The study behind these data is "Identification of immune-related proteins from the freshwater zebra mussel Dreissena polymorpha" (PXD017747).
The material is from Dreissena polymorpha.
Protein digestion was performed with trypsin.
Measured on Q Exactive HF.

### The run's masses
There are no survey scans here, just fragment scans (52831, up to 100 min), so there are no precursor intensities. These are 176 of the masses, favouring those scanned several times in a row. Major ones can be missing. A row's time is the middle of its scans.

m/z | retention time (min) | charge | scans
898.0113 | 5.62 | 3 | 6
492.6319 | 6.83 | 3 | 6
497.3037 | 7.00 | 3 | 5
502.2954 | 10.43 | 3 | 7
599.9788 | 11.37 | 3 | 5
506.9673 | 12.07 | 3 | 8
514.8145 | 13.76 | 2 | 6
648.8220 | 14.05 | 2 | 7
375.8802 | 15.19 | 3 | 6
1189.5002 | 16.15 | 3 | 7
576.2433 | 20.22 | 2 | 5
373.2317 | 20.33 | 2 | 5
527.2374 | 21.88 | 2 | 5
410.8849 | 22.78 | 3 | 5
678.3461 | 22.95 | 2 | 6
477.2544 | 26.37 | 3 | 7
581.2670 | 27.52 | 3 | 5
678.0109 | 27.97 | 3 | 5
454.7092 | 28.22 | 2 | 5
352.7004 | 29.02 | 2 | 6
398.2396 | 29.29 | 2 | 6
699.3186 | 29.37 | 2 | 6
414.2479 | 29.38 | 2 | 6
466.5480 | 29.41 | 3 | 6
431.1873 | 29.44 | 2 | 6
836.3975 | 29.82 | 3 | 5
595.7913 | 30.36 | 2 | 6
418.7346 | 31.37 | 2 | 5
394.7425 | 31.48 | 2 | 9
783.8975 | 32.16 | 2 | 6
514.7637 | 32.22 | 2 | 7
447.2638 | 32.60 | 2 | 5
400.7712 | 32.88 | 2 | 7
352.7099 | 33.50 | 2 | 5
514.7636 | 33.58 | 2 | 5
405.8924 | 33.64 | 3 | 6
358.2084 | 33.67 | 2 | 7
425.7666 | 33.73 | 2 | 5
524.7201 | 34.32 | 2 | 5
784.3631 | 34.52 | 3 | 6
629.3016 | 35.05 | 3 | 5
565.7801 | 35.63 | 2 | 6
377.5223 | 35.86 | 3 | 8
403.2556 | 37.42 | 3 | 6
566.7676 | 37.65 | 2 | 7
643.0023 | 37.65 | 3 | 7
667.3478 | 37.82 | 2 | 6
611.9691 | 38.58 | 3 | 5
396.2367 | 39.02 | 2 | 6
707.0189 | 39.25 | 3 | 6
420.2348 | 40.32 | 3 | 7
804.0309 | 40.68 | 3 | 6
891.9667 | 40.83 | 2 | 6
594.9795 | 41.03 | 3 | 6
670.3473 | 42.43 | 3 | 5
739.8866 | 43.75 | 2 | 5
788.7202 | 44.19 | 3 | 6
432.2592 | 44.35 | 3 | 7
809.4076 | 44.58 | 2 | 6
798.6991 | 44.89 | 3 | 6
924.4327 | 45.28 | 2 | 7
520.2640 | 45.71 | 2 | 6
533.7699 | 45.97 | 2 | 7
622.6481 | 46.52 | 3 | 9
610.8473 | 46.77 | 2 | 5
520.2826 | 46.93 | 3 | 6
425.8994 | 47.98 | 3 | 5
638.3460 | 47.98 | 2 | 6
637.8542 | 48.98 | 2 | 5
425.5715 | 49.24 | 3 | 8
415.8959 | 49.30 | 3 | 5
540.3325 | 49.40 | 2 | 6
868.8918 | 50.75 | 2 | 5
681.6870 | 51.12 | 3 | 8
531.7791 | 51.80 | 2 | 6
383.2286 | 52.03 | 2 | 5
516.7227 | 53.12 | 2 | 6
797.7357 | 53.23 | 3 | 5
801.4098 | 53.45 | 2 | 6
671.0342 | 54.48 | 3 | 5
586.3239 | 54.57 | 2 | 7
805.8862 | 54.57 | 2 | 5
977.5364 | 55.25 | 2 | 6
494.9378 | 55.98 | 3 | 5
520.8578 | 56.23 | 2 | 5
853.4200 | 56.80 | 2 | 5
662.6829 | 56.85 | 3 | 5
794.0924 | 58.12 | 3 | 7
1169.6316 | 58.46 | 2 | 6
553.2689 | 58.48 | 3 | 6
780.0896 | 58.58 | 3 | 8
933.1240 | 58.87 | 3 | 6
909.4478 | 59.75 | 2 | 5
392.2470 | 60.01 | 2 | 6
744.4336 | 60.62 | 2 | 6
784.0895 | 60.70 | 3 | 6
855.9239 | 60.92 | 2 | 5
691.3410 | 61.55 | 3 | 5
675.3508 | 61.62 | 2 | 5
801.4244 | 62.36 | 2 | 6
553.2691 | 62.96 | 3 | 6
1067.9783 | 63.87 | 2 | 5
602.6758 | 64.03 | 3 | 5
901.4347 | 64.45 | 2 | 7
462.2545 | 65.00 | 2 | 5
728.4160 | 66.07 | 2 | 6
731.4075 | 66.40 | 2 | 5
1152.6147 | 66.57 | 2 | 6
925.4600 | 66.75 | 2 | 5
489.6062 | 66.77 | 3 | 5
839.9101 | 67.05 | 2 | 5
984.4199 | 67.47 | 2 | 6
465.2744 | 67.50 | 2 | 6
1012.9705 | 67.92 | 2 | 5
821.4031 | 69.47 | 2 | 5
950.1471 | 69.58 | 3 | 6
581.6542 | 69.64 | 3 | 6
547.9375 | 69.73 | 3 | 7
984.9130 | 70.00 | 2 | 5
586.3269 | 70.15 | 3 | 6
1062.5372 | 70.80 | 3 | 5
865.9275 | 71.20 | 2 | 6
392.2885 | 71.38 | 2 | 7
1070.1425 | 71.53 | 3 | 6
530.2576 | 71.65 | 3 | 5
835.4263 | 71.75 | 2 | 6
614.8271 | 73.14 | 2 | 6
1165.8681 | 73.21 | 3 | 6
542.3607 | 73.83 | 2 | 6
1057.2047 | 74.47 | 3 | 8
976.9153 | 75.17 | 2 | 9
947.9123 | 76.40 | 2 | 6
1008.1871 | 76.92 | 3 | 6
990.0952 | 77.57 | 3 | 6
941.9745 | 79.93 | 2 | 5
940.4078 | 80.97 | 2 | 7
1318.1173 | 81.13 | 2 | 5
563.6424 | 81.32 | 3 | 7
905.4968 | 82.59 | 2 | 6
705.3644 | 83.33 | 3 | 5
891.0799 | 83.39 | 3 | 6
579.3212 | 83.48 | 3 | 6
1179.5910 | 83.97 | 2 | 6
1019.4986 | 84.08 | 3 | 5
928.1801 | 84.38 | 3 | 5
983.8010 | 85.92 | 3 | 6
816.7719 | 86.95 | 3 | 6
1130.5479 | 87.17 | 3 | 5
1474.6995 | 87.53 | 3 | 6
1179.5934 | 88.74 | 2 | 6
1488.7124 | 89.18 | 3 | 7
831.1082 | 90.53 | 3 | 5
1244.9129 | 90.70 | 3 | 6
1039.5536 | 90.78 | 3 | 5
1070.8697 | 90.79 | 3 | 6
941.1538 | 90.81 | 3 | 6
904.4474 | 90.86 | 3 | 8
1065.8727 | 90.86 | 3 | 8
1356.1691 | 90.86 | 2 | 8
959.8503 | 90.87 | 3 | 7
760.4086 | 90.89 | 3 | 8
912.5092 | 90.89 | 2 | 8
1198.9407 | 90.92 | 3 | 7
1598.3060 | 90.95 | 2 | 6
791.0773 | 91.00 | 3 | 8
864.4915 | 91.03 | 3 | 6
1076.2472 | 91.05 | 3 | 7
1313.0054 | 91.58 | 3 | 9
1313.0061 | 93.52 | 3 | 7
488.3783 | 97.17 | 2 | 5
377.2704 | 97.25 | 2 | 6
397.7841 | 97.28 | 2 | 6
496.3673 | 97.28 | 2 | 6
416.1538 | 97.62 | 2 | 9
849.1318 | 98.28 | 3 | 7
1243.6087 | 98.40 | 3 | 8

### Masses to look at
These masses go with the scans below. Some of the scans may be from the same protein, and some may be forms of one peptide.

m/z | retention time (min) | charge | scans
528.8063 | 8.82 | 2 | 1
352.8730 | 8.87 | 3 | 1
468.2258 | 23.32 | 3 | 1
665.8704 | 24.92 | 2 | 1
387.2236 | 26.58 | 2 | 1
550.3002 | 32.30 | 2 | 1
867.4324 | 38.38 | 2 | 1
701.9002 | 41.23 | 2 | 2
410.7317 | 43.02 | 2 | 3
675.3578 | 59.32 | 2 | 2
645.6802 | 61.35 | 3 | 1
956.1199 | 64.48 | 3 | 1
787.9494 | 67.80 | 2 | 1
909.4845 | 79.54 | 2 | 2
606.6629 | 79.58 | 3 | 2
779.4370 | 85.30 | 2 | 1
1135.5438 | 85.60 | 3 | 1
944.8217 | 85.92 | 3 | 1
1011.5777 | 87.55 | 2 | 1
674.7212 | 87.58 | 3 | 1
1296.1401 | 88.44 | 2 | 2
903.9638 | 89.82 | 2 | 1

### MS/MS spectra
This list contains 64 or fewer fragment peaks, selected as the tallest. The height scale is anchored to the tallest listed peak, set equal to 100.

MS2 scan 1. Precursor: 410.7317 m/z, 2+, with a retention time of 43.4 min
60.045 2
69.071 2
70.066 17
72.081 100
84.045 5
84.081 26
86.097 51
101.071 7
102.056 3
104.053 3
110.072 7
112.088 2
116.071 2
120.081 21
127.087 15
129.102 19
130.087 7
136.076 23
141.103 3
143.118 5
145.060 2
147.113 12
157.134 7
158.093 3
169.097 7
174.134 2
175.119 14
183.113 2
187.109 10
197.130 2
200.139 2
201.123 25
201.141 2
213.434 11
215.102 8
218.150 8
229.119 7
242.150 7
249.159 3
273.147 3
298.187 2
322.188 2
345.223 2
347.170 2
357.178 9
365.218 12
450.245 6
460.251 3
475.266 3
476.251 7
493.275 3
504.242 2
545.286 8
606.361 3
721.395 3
Interpretation: VDIQFAK
Estimated confidence: 99%
Protein: Mannosylglycerate hydrolase MGH1-like glycoside hydrolase domain-containing protein (DPMN_008827, A0A9D4MVV2)
Annotation: y1 at 147.11; y2 at 218.15; y3 at 365.22; y4 at 493.28; y5 at 606.36; y6 at 721.40; b2 at 215.10; y1-H2O at 129.10; y1-NH3 at 130.09; y2-H2O at 200.14; y2-NH3 at 201.12; y4-H2O at 475.27; y4-NH3 at 476.25; a2 at 187.11; internal DI at 229.12; internal IQ at 242.15; internal QFA at 347.17; internal DIQ at 357.18; internal DIQF at 504.24; imm(V) at 72.08; imm(Q-NH3) at 84.05; imm(K-NH3) at 84.08; imm(L/I) at 86.10; imm(Q) at 101.07; imm(F) at 120.08

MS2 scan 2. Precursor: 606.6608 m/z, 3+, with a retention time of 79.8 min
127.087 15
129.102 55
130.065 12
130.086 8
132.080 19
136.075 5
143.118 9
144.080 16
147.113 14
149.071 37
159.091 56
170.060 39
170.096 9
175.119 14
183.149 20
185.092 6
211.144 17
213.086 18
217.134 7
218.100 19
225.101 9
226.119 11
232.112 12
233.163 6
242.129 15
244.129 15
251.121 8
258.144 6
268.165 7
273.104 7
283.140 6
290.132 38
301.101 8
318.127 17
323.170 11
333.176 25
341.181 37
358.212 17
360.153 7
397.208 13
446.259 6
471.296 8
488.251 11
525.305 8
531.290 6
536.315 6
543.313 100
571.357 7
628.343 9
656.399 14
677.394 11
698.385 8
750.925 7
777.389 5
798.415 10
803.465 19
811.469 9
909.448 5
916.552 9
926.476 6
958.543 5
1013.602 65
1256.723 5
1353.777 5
Interpretation: WMFPDKPLFIPLGEK
Estimated confidence: 99%
Protein: Cytochrome c oxidase subunit 2 (COX2, A0A1P8NLX1)
Annotation: y1 at 147.11; y3 at 333.18; y4 at 446.26; y5 at 543.31; y6 at 656.40; y7 at 803.47; y8 at 916.55; y9 at 1013.60; y10²⁺ at 571.36; y11 at 1256.72; y12 at 1353.78; y12²⁺ at 677.39; y13²⁺ at 750.93; b2 at 318.13; y1-H2O at 129.10; y1-NH3 at 130.09; y2-H2O at 258.14; y5-H2O at 525.31; a2 at 290.13; internal PL-CO at 183.15; internal PD-CO at 185.09; internal PL at 211.14; internal PD at 213.09; internal DK at 244.13; internal PLG at 268.17; internal PDK at 341.18; internal PLF at 358.21; internal FPD at 360.15; internal PLGE at 397.21; internal PLFI at 471.30; internal FPDK at 488.25; internal PDKPLF at 698.39; imm(W) at 159.09

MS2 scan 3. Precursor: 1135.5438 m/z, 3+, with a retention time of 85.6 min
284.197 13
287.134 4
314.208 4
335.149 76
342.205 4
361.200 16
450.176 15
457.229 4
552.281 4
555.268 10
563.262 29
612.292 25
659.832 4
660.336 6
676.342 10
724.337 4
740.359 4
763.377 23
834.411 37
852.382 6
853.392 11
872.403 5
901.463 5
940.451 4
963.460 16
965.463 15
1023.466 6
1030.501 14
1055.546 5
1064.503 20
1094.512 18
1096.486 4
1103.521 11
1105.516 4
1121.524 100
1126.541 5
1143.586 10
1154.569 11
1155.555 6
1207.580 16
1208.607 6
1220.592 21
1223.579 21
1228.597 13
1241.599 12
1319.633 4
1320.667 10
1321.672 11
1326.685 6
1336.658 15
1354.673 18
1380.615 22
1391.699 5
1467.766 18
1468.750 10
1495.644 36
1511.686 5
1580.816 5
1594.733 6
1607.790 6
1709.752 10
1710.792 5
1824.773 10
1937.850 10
Interpretation: no reliable match

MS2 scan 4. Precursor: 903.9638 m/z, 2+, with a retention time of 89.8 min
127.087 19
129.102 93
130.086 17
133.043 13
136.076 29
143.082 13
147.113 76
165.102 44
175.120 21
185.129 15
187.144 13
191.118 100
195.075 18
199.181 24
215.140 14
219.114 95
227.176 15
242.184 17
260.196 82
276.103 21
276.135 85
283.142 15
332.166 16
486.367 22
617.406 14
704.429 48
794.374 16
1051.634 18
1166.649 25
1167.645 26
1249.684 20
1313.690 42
Interpretation: AFFQM[Oxidation]DSFLSMLILK
Estimated confidence: 99%
Protein: Cytochrome c oxidase subunit 2 (COX2, A0A1P8NLX1)
Annotation: y1 at 147.11; y2 at 260.20; y4 at 486.37; y5 at 617.41; y6 at 704.43; y9 at 1051.63; y10 at 1166.65; y11 at 1313.69; b2 at 219.11; y1-H2O at 129.10; y1-NH3 at 130.09; y11-CH4SO at 1249.68; a2 at 191.12; internal LI-CO at 199.18; internal LI at 227.18; internal QM[Oxidation] at 276.10; internal FQ at 276.14; internal LSM at 332.17; y10 isotope at 1167.65

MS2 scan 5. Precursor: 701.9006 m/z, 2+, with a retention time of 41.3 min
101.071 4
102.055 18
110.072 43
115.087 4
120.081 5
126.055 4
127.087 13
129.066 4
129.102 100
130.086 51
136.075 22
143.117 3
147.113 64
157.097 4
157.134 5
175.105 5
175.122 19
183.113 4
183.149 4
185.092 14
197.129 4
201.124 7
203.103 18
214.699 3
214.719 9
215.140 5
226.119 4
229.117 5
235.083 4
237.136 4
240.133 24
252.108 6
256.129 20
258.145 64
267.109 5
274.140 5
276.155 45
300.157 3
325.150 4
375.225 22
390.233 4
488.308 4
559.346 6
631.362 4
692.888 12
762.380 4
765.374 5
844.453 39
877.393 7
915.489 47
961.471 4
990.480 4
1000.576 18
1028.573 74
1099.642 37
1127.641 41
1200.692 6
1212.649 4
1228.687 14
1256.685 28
Interpretation: TTAVTRVDALVEK
Estimated confidence: 98%
Protein: Cytochrome c oxidase subunit 4 (DPMN_175870, A0A9D4E7E2)
Annotation: y1 at 147.11; y2 at 276.16; y3 at 375.23; y4 at 488.31; y5 at 559.35; y11 at 1200.69; b2 at 203.10; b3 at 274.14; b8 at 844.45; b9 at 915.49; b10 at 1028.57; b11 at 1127.64; b12 at 1256.69; y1-H2O at 129.10; y1-NH3 at 130.09; y2-H2O at 258.15; b2-H2O at 185.09; b3-H2O at 256.13; a2 at 175.11; a10 at 1000.58; a11 at 1099.64; a12 at 1228.69; precursor-H2O²⁺ at 692.89; internal VT-H2O at 183.11; internal VT at 201.12; internal VE at 229.12; internal DAL at 300.16; imm(E) at 102.06

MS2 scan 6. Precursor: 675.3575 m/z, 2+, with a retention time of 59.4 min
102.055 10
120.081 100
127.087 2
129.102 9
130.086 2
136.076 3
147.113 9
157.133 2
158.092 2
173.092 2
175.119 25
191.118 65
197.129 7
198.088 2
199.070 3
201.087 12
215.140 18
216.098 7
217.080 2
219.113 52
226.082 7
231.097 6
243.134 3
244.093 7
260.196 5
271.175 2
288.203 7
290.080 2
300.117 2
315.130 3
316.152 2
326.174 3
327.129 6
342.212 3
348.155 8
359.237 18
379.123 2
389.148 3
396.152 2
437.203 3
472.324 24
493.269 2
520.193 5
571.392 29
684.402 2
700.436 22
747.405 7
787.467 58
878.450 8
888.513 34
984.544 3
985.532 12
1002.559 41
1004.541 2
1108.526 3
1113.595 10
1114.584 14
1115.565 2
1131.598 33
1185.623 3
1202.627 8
Interpretation: FAENTSEVLALR
Estimated confidence: 99%
Protein: Cytochrome c oxidase subunit 4 (DPMN_175870, A0A9D4E7E2)
Annotation: y1 at 175.12; y2 at 288.20; y3 at 359.24; y4 at 472.32; y5 at 571.39; y6 at 700.44; y7 at 787.47; y8 at 888.51; y9 at 1002.56; y10 at 1131.60; y11 at 1202.63; b2 at 219.11; b3 at 348.16; y1-NH3 at 158.09; y2-NH3 at 271.18; y3-NH3 at 342.21; y9-H2O at 984.54; y9-NH3 at 985.53; y9-NH3²⁺ at 493.27; y10-H2O at 1113.60; a2 at 191.12; internal AE-CO at 173.09; internal NT-H2O at 198.09; internal SE-H2O at 199.07; internal AE at 201.09; internal NT at 216.10; internal SE at 217.08; internal EN-H2O at 226.08; internal EN at 244.09; internal AEN at 315.13; internal SEV at 316.15; imm(E) at 102.06; imm(F) at 120.08

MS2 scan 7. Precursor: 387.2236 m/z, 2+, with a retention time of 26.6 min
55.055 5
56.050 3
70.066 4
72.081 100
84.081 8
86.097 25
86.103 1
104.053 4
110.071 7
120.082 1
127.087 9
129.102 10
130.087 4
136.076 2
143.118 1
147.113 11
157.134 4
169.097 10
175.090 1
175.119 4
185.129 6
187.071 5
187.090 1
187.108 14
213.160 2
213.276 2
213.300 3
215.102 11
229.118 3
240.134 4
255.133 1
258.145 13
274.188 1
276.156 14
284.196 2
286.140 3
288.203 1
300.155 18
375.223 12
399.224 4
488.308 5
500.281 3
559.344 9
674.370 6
Relative to scan 5, this peptide measures about 629.35 Da lighter. Recurring here: that scan's y1, y2, y3, y4 and y5. Shifted by that mass: scan 5's b8 to 215.10 (b2 here), b9 to 286.14 (b3 here), b10 to 399.22 (b4 here).
Interpretation: VDALVEK
Estimated confidence: 99%
Protein: Cytochrome c oxidase subunit 4 (DPMN_175870, A0A9D4E7E2)
Annotation: y1 at 147.11; y2 at 276.16; y3 at 375.22; y4 at 488.31; y5 at 559.34; y6 at 674.37; b2 at 215.10; b3 at 286.14; b4 at 399.22; y1-H2O at 129.10; y1-NH3 at 130.09; a2 at 187.11; a3 at 258.15; internal AL-CO at 157.13; internal AL at 185.13; internal DA at 187.07; internal LV at 213.16; internal VE at 229.12; internal ALV at 284.20; internal DAL at 300.16; imm(V) at 72.08; imm(K-NH3) at 84.08; imm(L/I) at 86.10

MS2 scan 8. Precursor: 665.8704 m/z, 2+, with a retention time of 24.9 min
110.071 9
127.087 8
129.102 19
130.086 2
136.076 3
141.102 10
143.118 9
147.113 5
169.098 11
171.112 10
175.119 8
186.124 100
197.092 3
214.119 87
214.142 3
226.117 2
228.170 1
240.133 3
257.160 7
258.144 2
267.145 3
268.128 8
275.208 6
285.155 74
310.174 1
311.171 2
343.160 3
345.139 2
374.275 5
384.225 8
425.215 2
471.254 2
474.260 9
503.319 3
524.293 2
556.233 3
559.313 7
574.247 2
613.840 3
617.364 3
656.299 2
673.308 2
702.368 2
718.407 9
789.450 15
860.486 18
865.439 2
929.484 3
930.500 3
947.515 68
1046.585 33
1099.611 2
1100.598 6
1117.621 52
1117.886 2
Interpretation: NVAVSAATNEVKK
Estimated confidence: 99%
Protein: Uncharacterized protein (DPMN_145644, A0A9D4J1D9)
Annotation: y1 at 147.11; y2 at 275.21; y3 at 374.28; y4 at 503.32; y5 at 617.36; y6 at 718.41; y7 at 789.45; y8 at 860.49; y9 at 947.52; y9²⁺ at 474.26; y10 at 1046.59; y11 at 1117.62; y11²⁺ at 559.31; b2 at 214.12; b3 at 285.16; b4 at 384.23; b5 at 471.25; y1-H2O at 129.10; y1-NH3 at 130.09; y9-NH3 at 930.50; y11-H2O at 1099.61; y11-NH3 at 1100.60; b2-NH3 at 197.09; b3-H2O at 267.15; b3-NH3 at 268.13; a2 at 186.12; a3 at 257.16; internal VA-CO at 143.12; internal VA at 171.11; internal VK at 228.17; internal AVS-H2O at 240.13; internal AVS at 258.14; internal NEV at 343.16; internal TNE at 345.14

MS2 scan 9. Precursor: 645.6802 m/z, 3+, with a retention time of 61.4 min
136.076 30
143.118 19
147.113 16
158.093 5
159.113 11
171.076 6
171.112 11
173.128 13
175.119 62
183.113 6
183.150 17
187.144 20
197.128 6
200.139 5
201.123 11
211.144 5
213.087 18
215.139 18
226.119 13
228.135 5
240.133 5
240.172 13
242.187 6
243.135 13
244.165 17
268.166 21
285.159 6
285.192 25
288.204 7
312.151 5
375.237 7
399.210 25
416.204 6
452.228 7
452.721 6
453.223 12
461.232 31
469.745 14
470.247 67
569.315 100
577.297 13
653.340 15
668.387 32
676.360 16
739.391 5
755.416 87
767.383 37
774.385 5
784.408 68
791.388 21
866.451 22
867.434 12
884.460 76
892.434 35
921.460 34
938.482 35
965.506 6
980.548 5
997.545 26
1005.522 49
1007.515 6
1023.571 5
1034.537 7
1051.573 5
Interpretation: not identified

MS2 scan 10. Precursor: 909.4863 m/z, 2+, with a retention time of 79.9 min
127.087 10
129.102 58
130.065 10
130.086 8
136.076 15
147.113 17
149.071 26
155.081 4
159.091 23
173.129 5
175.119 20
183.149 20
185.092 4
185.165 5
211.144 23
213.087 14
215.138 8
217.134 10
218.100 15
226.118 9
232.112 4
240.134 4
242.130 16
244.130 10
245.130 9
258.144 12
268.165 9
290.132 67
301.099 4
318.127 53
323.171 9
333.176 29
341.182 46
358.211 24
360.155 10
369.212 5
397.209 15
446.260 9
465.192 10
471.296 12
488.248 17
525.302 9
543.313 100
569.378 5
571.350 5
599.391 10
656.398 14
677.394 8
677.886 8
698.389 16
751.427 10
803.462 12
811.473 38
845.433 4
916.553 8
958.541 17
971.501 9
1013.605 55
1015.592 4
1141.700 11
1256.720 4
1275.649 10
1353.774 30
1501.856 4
The same neutral mass as scan 2, at another charge and at about the same time. Recurring here: that scan's y6, y7, y8, y9, y10²⁺, y11, y12 and y12²⁺.
Interpretation: WMFPDKPLFIPLGEK
Estimated confidence: 99%
Protein: Cytochrome c oxidase subunit 2 (COX2, A0A1P8NLX1)
Annotation: y1 at 147.11; y3 at 333.18; y4 at 446.26; y5 at 543.31; y6 at 656.40; y7 at 803.46; y8 at 916.55; y9 at 1013.61; y10 at 1141.70; y10²⁺ at 571.35; y11 at 1256.72; y12 at 1353.77; y12²⁺ at 677.39; b2 at 318.13; b3 at 465.19; b10 at 1275.65; y1-H2O at 129.10; y1-NH3 at 130.09; y2-H2O at 258.14; y5-H2O at 525.30; a2 at 290.13; internal PL-CO at 183.15; internal PD-CO at 185.09; internal PL at 211.14; internal PD at 213.09; internal FP-CO at 217.13; internal DK at 244.13; internal FP at 245.13; internal PLG at 268.17; internal PDK at 341.18; internal PLF at 358.21; internal FPD at 360.16; internal PLGE at 397.21; internal PLFI at 471.30; internal FPDK at 488.25; internal PDKPLF at 698.39; imm(W) at 159.09

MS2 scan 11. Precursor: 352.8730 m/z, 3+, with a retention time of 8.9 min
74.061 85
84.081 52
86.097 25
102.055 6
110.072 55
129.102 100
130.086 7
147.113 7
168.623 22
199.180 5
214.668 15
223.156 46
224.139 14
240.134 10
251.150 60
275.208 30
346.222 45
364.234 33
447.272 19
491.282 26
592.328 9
Interpretation: HIITTSEKK
Estimated confidence: 99%
Protein: Cytochrome c oxidase subunit 2 (COX2, A0A1P8NLX1)
Annotation: y1 at 147.11; y1²⁺ at 74.06; y2 at 275.21; y4 at 491.28; y5 at 592.33; b2 at 251.15; b3 at 364.23; y1-H2O at 129.10; y1-NH3 at 130.09; b3-H2O at 346.22; b4-H2O at 447.27; b4-H2O²⁺ at 224.14; a2 at 223.16; imm(K-NH3) at 84.08; imm(L/I) at 86.10; imm(E) at 102.06; imm(H) at 110.07

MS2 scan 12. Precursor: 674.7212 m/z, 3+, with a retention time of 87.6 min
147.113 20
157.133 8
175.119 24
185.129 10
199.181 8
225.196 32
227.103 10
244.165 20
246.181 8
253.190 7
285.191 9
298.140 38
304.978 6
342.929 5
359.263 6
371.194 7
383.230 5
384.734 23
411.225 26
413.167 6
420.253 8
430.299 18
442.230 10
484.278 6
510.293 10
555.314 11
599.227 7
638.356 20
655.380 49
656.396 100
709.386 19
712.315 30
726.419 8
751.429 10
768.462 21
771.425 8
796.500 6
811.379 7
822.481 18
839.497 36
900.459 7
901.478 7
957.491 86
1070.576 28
Interpretation: [Carbamyl]-LKIDAALAILGEDPEALVK
Estimated confidence: 60%
Other candidates: LK[Carbamyl]IDAALAILGEDPEALVK, probability 25%
Too few site-determining ions to place the modification firmly.
Protein: Cytochrome c oxidase subunit 2 (COX2, A0A1P8NLX1)
Annotation for the leading candidate: y1 at 147.11; y2 at 246.18; y3 at 359.26; y4 at 430.30; y6 at 656.40; y7 at 771.43; y8 at 900.46; y9 at 957.49; y10 at 1070.58; b2 at 285.19; b6 at 655.38; b7 at 768.46; b7²⁺ at 384.73; b8 at 839.50; b8²⁺ at 420.25; y8-NH3²⁺ at 442.23; b6-NH3 at 638.36; b7-NH3 at 751.43; b8-NH3 at 822.48; internal AL-CO at 157.13; internal AL at 185.13; internal PE at 227.10; internal PEA at 298.14; internal IDAA at 371.19; internal PEAL at 411.23; internal DPEA at 413.17; internal PEALV at 510.29

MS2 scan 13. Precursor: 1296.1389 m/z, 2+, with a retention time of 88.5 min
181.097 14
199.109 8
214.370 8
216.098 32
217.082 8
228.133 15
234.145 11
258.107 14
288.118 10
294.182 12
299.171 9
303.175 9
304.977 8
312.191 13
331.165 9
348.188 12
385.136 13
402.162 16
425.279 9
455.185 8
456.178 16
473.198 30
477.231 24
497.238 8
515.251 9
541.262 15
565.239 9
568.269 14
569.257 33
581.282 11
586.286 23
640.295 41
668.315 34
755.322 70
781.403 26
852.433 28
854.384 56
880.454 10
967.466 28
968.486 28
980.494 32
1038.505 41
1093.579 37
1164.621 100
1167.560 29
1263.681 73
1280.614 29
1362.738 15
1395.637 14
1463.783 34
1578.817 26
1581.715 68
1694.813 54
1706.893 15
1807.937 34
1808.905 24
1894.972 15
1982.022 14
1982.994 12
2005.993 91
Interpretation: LNTDAAPTILGEDLEALVDYENSK
Estimated confidence: 99%
Protein: Cytochrome c oxidase subunit 2 (COX2, A0A1P8NLX1)
Annotation: y2 at 234.15; y3 at 348.19; y4 at 477.23; y5 at 640.30; y6 at 755.32; y7 at 854.38; y8 at 967.47; y9 at 1038.51; y10 at 1167.56; y11 at 1280.61; y12 at 1395.64; y14 at 1581.72; y15 at 1694.81; y18 at 2005.99; b2 at 228.13; b5 at 515.25; b6 at 586.29; y3-NH3 at 331.17; b5-H2O at 497.24; b6-H2O at 568.27; b6-NH3 at 569.26; b9-NH3 at 880.45; internal PT-H2O at 181.10; internal PT at 199.11; internal NT at 216.10; internal TD at 217.08; internal DAA at 258.11; internal TDA at 288.12; internal PTI-H2O at 294.18; internal PTI at 312.19; internal NTDA at 402.16

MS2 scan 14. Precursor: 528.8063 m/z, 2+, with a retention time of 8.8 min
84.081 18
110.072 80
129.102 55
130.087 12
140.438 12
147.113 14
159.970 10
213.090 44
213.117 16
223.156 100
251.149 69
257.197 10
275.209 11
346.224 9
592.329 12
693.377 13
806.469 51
Same neutral mass as scan 11, in a different charge state and at about the same time. Recurring here: that scan's b2, y1, y2 and y5.
Interpretation: HIITTSEKK
Estimated confidence: 99%
Protein: Cytochrome c oxidase subunit 2 (COX2, A0A1P8NLX1)
Annotation: y1 at 147.11; y2 at 275.21; y5 at 592.33; y6 at 693.38; y7 at 806.47; b2 at 251.15; y1-H2O at 129.10; y1-NH3 at 130.09; y2-H2O at 257.20; b3-H2O at 346.22; a2 at 223.16; imm(K-NH3) at 84.08; imm(H) at 110.07

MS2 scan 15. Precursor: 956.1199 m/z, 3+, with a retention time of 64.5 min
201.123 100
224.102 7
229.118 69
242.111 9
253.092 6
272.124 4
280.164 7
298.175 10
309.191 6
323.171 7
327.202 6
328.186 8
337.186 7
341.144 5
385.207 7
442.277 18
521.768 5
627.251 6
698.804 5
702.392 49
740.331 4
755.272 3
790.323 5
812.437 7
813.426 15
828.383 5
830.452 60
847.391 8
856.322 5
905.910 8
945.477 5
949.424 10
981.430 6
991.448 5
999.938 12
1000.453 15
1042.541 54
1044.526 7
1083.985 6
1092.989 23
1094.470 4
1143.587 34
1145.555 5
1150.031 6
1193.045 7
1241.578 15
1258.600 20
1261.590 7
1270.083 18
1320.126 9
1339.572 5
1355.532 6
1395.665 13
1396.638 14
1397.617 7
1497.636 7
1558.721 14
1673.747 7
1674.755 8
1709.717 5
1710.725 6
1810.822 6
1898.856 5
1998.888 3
Interpretation: DIVGPSIWTSHDYHDTPDQPYPAVR
Estimated confidence: 99%
Protein: Cytochrome c oxidase subunit 4 (DPMN_175870, A0A9D4E7E2)
Annotation: y4 at 442.28; y6 at 702.39; y7 at 830.45; y8 at 945.48; y9 at 1042.54; y9²⁺ at 521.77; y10 at 1143.59; y11 at 1258.60; y12 at 1395.67; y13 at 1558.72; y14 at 1673.75; y15 at 1810.82; y15²⁺ at 905.91; y16²⁺ at 949.42; y17 at 1998.89; y17²⁺ at 999.94; y18²⁺ at 1092.99; y20²⁺ at 1193.05; y21²⁺ at 1241.58; y22²⁺ at 1270.08; b2 at 229.12; b3 at 328.19; b4 at 385.21; y7-NH3 at 813.43; y14-H2O²⁺ at 828.38; y17-NH3²⁺ at 991.45; y18-H2O²⁺ at 1083.99; a2 at 201.12; internal GPS-H2O at 224.10; internal GPS at 242.11; internal HD at 253.09; internal PSI-H2O at 280.16; internal PSI at 298.18; internal PDQ at 341.14; y14 isotope at 1674.76

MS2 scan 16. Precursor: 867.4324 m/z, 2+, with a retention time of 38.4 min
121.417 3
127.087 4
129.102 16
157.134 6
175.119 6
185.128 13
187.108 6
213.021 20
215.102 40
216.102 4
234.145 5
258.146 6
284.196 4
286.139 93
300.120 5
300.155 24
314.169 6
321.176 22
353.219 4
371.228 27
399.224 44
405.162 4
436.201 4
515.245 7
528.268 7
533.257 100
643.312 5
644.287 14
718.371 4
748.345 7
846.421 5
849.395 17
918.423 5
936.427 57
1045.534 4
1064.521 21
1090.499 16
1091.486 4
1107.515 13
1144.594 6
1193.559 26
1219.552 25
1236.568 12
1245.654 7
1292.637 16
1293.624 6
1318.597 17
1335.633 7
Relative to scan 7, this peptide measures about 960.42 Da heavier. The peaks in common include scan 7's b2, b3 and b4. Shifted by that mass: that scan's y2 to 1236.57 (y11 here), y3 to 1335.63 (y12 here).
Interpretation: VDALVEK[Carbamyl]STSQPDSSK
Estimated confidence: 90%
Protein: Cytochrome c oxidase subunit 4 (DPMN_175870, A0A9D4E7E2)
Annotation: y2 at 234.15; y3 at 321.18; y4 at 436.20; y5 at 533.26; y7 at 748.35; y8 at 849.40; y9 at 936.43; y11 at 1236.57; y12 at 1335.63; b2 at 215.10; b3 at 286.14; b4 at 399.22; y1-H2O at 129.10; y5-H2O at 515.25; y6-NH3 at 644.29; y9-H2O at 918.42; y10-NH3 at 1090.50; y11-NH3 at 1219.55; b10-H2O²⁺ at 528.27; a2 at 187.11; a3 at 258.15; a4 at 371.23; internal AL-CO at 157.13; internal AL at 185.13; internal ALV at 284.20; internal PDS at 300.12; internal DAL at 300.16

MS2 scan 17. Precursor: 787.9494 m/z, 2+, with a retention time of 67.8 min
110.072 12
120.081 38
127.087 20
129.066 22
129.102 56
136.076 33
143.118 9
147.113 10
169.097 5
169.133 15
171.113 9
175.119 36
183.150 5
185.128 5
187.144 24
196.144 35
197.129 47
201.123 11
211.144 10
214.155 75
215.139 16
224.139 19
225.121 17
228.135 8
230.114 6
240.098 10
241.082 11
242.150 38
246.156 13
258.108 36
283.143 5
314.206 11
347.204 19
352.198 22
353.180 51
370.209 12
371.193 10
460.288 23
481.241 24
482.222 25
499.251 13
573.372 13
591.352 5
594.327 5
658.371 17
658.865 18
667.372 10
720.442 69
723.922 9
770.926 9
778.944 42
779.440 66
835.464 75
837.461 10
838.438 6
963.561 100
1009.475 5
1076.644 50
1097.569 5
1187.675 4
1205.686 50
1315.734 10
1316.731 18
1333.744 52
Interpretation: QIQEIKDFLLTAR
Estimated confidence: 99%
Protein: Large ribosomal subunit protein eL38 (DPMN_036254, A0A9D4RLS2)
Annotation: y1 at 175.12; y2 at 246.16; y3 at 347.20; y4 at 460.29; y5 at 573.37; y6 at 720.44; y7 at 835.46; y8 at 963.56; y9 at 1076.64; y10 at 1205.69; y11 at 1333.74; y11²⁺ at 667.37; y12²⁺ at 723.92; b2 at 242.15; b3 at 370.21; b4 at 499.25; y10-H2O at 1187.68; y11-H2O at 1315.73; y11-NH3 at 1316.73; y11-H2O²⁺ at 658.37; y11-NH3²⁺ at 658.87; b2-H2O at 224.14; b2-NH3 at 225.12; b3-H2O at 352.20; b3-NH3 at 353.18; b4-H2O at 481.24; b4-NH3 at 482.22; b5-H2O at 594.33; b7-NH3 at 838.44; a2 at 214.16; precursor-H2O²⁺ at 778.94; precursor-NH3²⁺ at 779.44; internal LT-CO at 187.14; internal LT-H2O at 197.13; internal LT at 215.14; internal QE-CO at 230.11; internal QE-H2O at 240.10; internal QE at 258.11; internal IQE at 371.19; imm(F) at 120.08

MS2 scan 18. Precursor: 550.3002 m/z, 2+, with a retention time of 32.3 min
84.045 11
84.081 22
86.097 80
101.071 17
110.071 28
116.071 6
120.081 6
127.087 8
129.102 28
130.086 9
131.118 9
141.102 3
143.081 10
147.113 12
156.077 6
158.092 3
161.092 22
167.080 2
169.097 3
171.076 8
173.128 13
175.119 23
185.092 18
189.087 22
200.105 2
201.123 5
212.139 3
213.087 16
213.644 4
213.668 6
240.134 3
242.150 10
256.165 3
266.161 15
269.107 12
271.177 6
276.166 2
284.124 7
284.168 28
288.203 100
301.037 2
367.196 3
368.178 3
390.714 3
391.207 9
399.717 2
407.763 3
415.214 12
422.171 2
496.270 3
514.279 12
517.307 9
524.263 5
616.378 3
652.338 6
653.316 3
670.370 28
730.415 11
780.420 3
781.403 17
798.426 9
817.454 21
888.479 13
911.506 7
Interpretation: TSLQGVVMHK
Estimated confidence: 99%
Protein: Uncharacterized protein (DPMN_145644, A0A9D4J1D9)
Annotation: y1 at 147.11; y2 at 284.17; y3 at 415.21; y4 at 514.28; y6 at 670.37; y7 at 798.43; y7²⁺ at 399.72; y8 at 911.51; b2 at 189.09; y1-H2O at 129.10; y1-NH3 at 130.09; y2-H2O at 266.16; y4-H2O at 496.27; y7-NH3 at 781.40; y7-NH3²⁺ at 391.21; b2-H2O at 171.08; a2 at 161.09; internal GVV at 256.17; imm(Q-NH3) at 84.05; imm(K-NH3) at 84.08; imm(L/I) at 86.10; imm(Q) at 101.07; imm(H) at 110.07

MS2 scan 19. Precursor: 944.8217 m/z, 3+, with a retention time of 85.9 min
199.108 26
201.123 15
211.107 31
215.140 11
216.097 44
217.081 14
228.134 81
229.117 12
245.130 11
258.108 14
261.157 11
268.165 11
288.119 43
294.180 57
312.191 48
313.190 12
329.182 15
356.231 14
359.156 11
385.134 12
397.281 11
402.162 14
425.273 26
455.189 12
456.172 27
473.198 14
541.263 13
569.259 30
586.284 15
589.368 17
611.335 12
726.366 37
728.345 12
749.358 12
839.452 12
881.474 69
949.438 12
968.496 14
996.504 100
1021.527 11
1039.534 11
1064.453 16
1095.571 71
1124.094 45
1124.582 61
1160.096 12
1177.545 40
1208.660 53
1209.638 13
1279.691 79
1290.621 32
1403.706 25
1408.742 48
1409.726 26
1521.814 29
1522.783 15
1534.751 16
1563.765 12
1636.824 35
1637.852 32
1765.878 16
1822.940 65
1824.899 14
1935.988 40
Relative to scan 13, the neutral mass is about 241.18 Da heavier. Shared peaks include that scan's b2 and b6. Moved by the same mass: scan 13's y3 to 589.37 (y5 here), y5 to 881.47 (y7 here), y6 to 996.50 (y8 here), y7 to 1095.57 (y9 here), y8 to 1208.66 (y10 here).
Interpretation: LNTDAAPTILGEDLEALVDYENSKLK
Estimated confidence: 99%
Protein: Cytochrome c oxidase subunit 2 (COX2, A0A1P8NLX1)
Annotation: y5 at 589.37; y7 at 881.47; y8 at 996.50; y9 at 1095.57; y10 at 1208.66; y11 at 1279.69; y12 at 1408.74; y13 at 1521.81; y14 at 1636.82; y15 at 1765.88; y17 at 1935.99; y17²⁺ at 968.50; y20²⁺ at 1124.09; b2 at 228.13; b3 at 329.18; b6 at 586.28; b2-NH3 at 211.11; b6-NH3 at 569.26; internal PT at 199.11; internal DL-CO at 201.12; internal TI at 215.14; internal NT at 216.10; internal TD at 217.08; internal DL at 229.12; internal DAA at 258.11; internal TDA at 288.12; internal PTI-H2O at 294.18; internal PTI at 312.19; internal TDAA at 359.16; internal NTDA at 402.16; internal PTIL at 425.27

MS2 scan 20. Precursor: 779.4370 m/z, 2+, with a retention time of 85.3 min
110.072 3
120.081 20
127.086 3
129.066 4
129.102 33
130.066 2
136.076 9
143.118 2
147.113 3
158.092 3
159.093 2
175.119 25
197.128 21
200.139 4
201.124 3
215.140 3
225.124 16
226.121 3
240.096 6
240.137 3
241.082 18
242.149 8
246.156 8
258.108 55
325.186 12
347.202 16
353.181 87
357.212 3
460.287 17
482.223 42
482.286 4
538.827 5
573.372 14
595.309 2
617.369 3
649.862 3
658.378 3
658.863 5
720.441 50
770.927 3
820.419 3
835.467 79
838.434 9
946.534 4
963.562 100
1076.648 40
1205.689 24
Against scan 17, the neutral mass is about 17.02 Da lighter. The peaks in common include that scan's y3, y4, y5, y6, y7, y8, y9 and y10. Moved by the same mass: scan 17's b2 to 225.12, b3 to 353.18, b4 to 482.22.
Interpretation: [Gln->pyro-Glu]-QIQEIKDFLLTAR
Estimated confidence: 99%
Protein: Large ribosomal subunit protein eL38 (DPMN_036254, A0A9D4RLS2)
Annotation: y1 at 175.12; y2 at 246.16; y3 at 347.20; y4 at 460.29; y5 at 573.37; y6 at 720.44; y7 at 835.47; y8 at 963.56; y8²⁺ at 482.29; y9 at 1076.65; y9²⁺ at 538.83; y10 at 1205.69; b2 at 225.12; b3 at 353.18; b4 at 482.22; b5 at 595.31; b7 at 838.43; y1-NH3 at 158.09; y8-NH3 at 946.53; y11-H2O²⁺ at 658.38; y11-NH3²⁺ at 658.86; b7-H2O at 820.42; a2 at 197.13; a3 at 325.19; precursor-NH3²⁺ at 770.93; internal LT at 215.14; internal QE-H2O at 240.10; internal IQ at 242.15; internal QE at 258.11; internal IKD at 357.21; imm(F) at 120.08

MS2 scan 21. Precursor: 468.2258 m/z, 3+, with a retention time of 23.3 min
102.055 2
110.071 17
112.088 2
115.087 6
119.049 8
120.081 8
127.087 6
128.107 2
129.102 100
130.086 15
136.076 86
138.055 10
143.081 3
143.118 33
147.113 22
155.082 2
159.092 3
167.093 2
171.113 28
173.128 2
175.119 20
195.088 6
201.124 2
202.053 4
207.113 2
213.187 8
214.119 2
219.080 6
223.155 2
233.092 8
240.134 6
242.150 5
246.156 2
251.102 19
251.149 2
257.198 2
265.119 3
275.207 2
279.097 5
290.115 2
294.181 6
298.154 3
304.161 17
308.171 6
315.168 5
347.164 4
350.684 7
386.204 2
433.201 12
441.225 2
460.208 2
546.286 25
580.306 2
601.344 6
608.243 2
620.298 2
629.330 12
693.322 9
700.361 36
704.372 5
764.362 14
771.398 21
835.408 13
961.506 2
Interpretation: YDYEKNEWKK
Estimated confidence: 99%
Protein: Cytochrome c oxidase subunit 4 (DPMN_175870, A0A9D4E7E2)
Annotation: y1 at 147.11; y2 at 275.21; y5 at 704.37; y7 at 961.51; y9²⁺ at 620.30; b2 at 279.10; y1-H2O at 129.10; y1-NH3 at 130.09; y2-H2O at 257.20; a2 at 251.10; imm(E) at 102.06; imm(Y) at 136.08; imm(W) at 159.09
Further peaks fit a co-eluting peptide: VAAM[Oxidation]LEER (2+, m/z 467.74): b2 at 171.11; y1 at 175.12; b3 at 242.15; y2 at 304.16; y3 at 433.20; y4 at 546.29; y5 at 693.32; y6 at 764.36

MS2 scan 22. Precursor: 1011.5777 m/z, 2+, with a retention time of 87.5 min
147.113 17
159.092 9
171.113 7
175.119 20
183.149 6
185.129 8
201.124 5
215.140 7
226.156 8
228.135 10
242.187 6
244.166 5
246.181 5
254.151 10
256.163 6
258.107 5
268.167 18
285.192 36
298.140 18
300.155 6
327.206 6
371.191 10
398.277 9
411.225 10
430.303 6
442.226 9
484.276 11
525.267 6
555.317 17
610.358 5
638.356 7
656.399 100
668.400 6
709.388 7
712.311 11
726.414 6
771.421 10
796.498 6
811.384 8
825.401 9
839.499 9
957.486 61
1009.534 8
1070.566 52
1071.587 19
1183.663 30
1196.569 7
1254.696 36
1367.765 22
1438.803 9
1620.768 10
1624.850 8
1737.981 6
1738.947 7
Interpretation: LK[Carbamyl]IDAALAILGEDPEALVK
Estimated confidence: 90%
Protein: Cytochrome c oxidase subunit 2 (COX2, A0A1P8NLX1)
Annotation: y1 at 147.11; y2 at 246.18; y4 at 430.30; y6 at 656.40; y7 at 771.42; y9 at 957.49; y10 at 1070.57; y11 at 1183.66; y12 at 1254.70; y13 at 1367.77; y14 at 1438.80; y16 at 1624.85; y17 at 1737.98; b2 at 285.19; b3 at 398.28; b8 at 839.50; b2-NH3 at 268.17; b6-NH3 at 638.36; internal LG at 171.11; internal AL at 185.13; internal AAL at 256.16; internal DAA at 258.11; internal PEA at 298.14; internal IDA at 300.16; internal IDAA at 371.19; internal PEAL at 411.23

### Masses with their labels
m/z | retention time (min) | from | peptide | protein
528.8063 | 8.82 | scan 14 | HIITTSEKK | COX2
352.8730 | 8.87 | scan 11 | HIITTSEKK | COX2
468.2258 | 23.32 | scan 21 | YDYEKNEWKK | Cytochrome c oxidase subunit 4 (A0A9D4E7E2)
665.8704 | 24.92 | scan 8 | NVAVSAATNEVKK | Uncharacterized protein (A0A9D4J1D9)
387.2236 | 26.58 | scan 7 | VDALVEK | Cytochrome c oxidase subunit 4 (A0A9D4E7E2)
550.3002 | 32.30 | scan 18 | TSLQGVVMHK | Uncharacterized protein (A0A9D4J1D9)
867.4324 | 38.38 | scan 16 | VDALVEK[Carbamyl]STSQPDSSK | Cytochrome c oxidase subunit 4 (A0A9D4E7E2)
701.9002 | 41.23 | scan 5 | TTAVTRVDALVEK | Cytochrome c oxidase subunit 4 (A0A9D4E7E2)
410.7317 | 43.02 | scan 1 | VDIQFAK | Mannosylglycerate hydrolase MGH1-like glycoside hydrolase domain-containing protein (A0A9D4MVV2)
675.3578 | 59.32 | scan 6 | FAENTSEVLALR | Cytochrome c oxidase subunit 4 (A0A9D4E7E2)
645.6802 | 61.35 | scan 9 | unassigned | -
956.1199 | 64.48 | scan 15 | DIVGPSIWTSHDYHDTPDQPYPAVR | Cytochrome c oxidase subunit 4 (A0A9D4E7E2)
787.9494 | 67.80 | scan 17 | QIQEIKDFLLTAR | Large ribosomal subunit protein eL38 (A0A9D4RLS2)
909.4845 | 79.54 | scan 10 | WMFPDKPLFIPLGEK | COX2
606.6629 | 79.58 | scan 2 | WMFPDKPLFIPLGEK | COX2
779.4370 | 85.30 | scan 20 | [Gln->pyro-Glu]-QIQEIKDFLLTAR | Large ribosomal subunit protein eL38 (A0A9D4RLS2)
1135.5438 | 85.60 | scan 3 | unassigned | -
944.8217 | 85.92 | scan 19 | LNTDAAPTILGEDLEALVDYENSKLK | COX2
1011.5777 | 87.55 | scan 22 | LK[Carbamyl]IDAALAILGEDPEALVK | COX2
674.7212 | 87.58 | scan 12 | [Carbamyl]-LKIDAALAILGEDPEALVK (site uncertain) | COX2
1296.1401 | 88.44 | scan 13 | LNTDAAPTILGEDLEALVDYENSK | COX2
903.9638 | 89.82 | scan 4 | AFFQM[Oxidation]DSFLSMLILK | COX2

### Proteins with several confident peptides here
- Scans 2, 4, 10, 11, 12, 13, 14, 19 and 22: 6 peptides of Cytochrome c oxidase subunit 2 (COX2, A0A1P8NLX1). These scans cover residues 125-139, 199-213, 326-368 and 429-437 of its 440 residues.
- Scans 5, 6, 7, 15, 16 and 21: 6 peptides of Cytochrome c oxidase subunit 4 (DPMN_175870, A0A9D4E7E2). These scans cover residues 26-47, 64-100 and 197-206 of its 206 residues.
- Scans 8 and 18: 2 peptides of Uncharacterized protein (DPMN_145644, A0A9D4J1D9). These scans cover residues 44-56 and 477-486 of its 667 residues.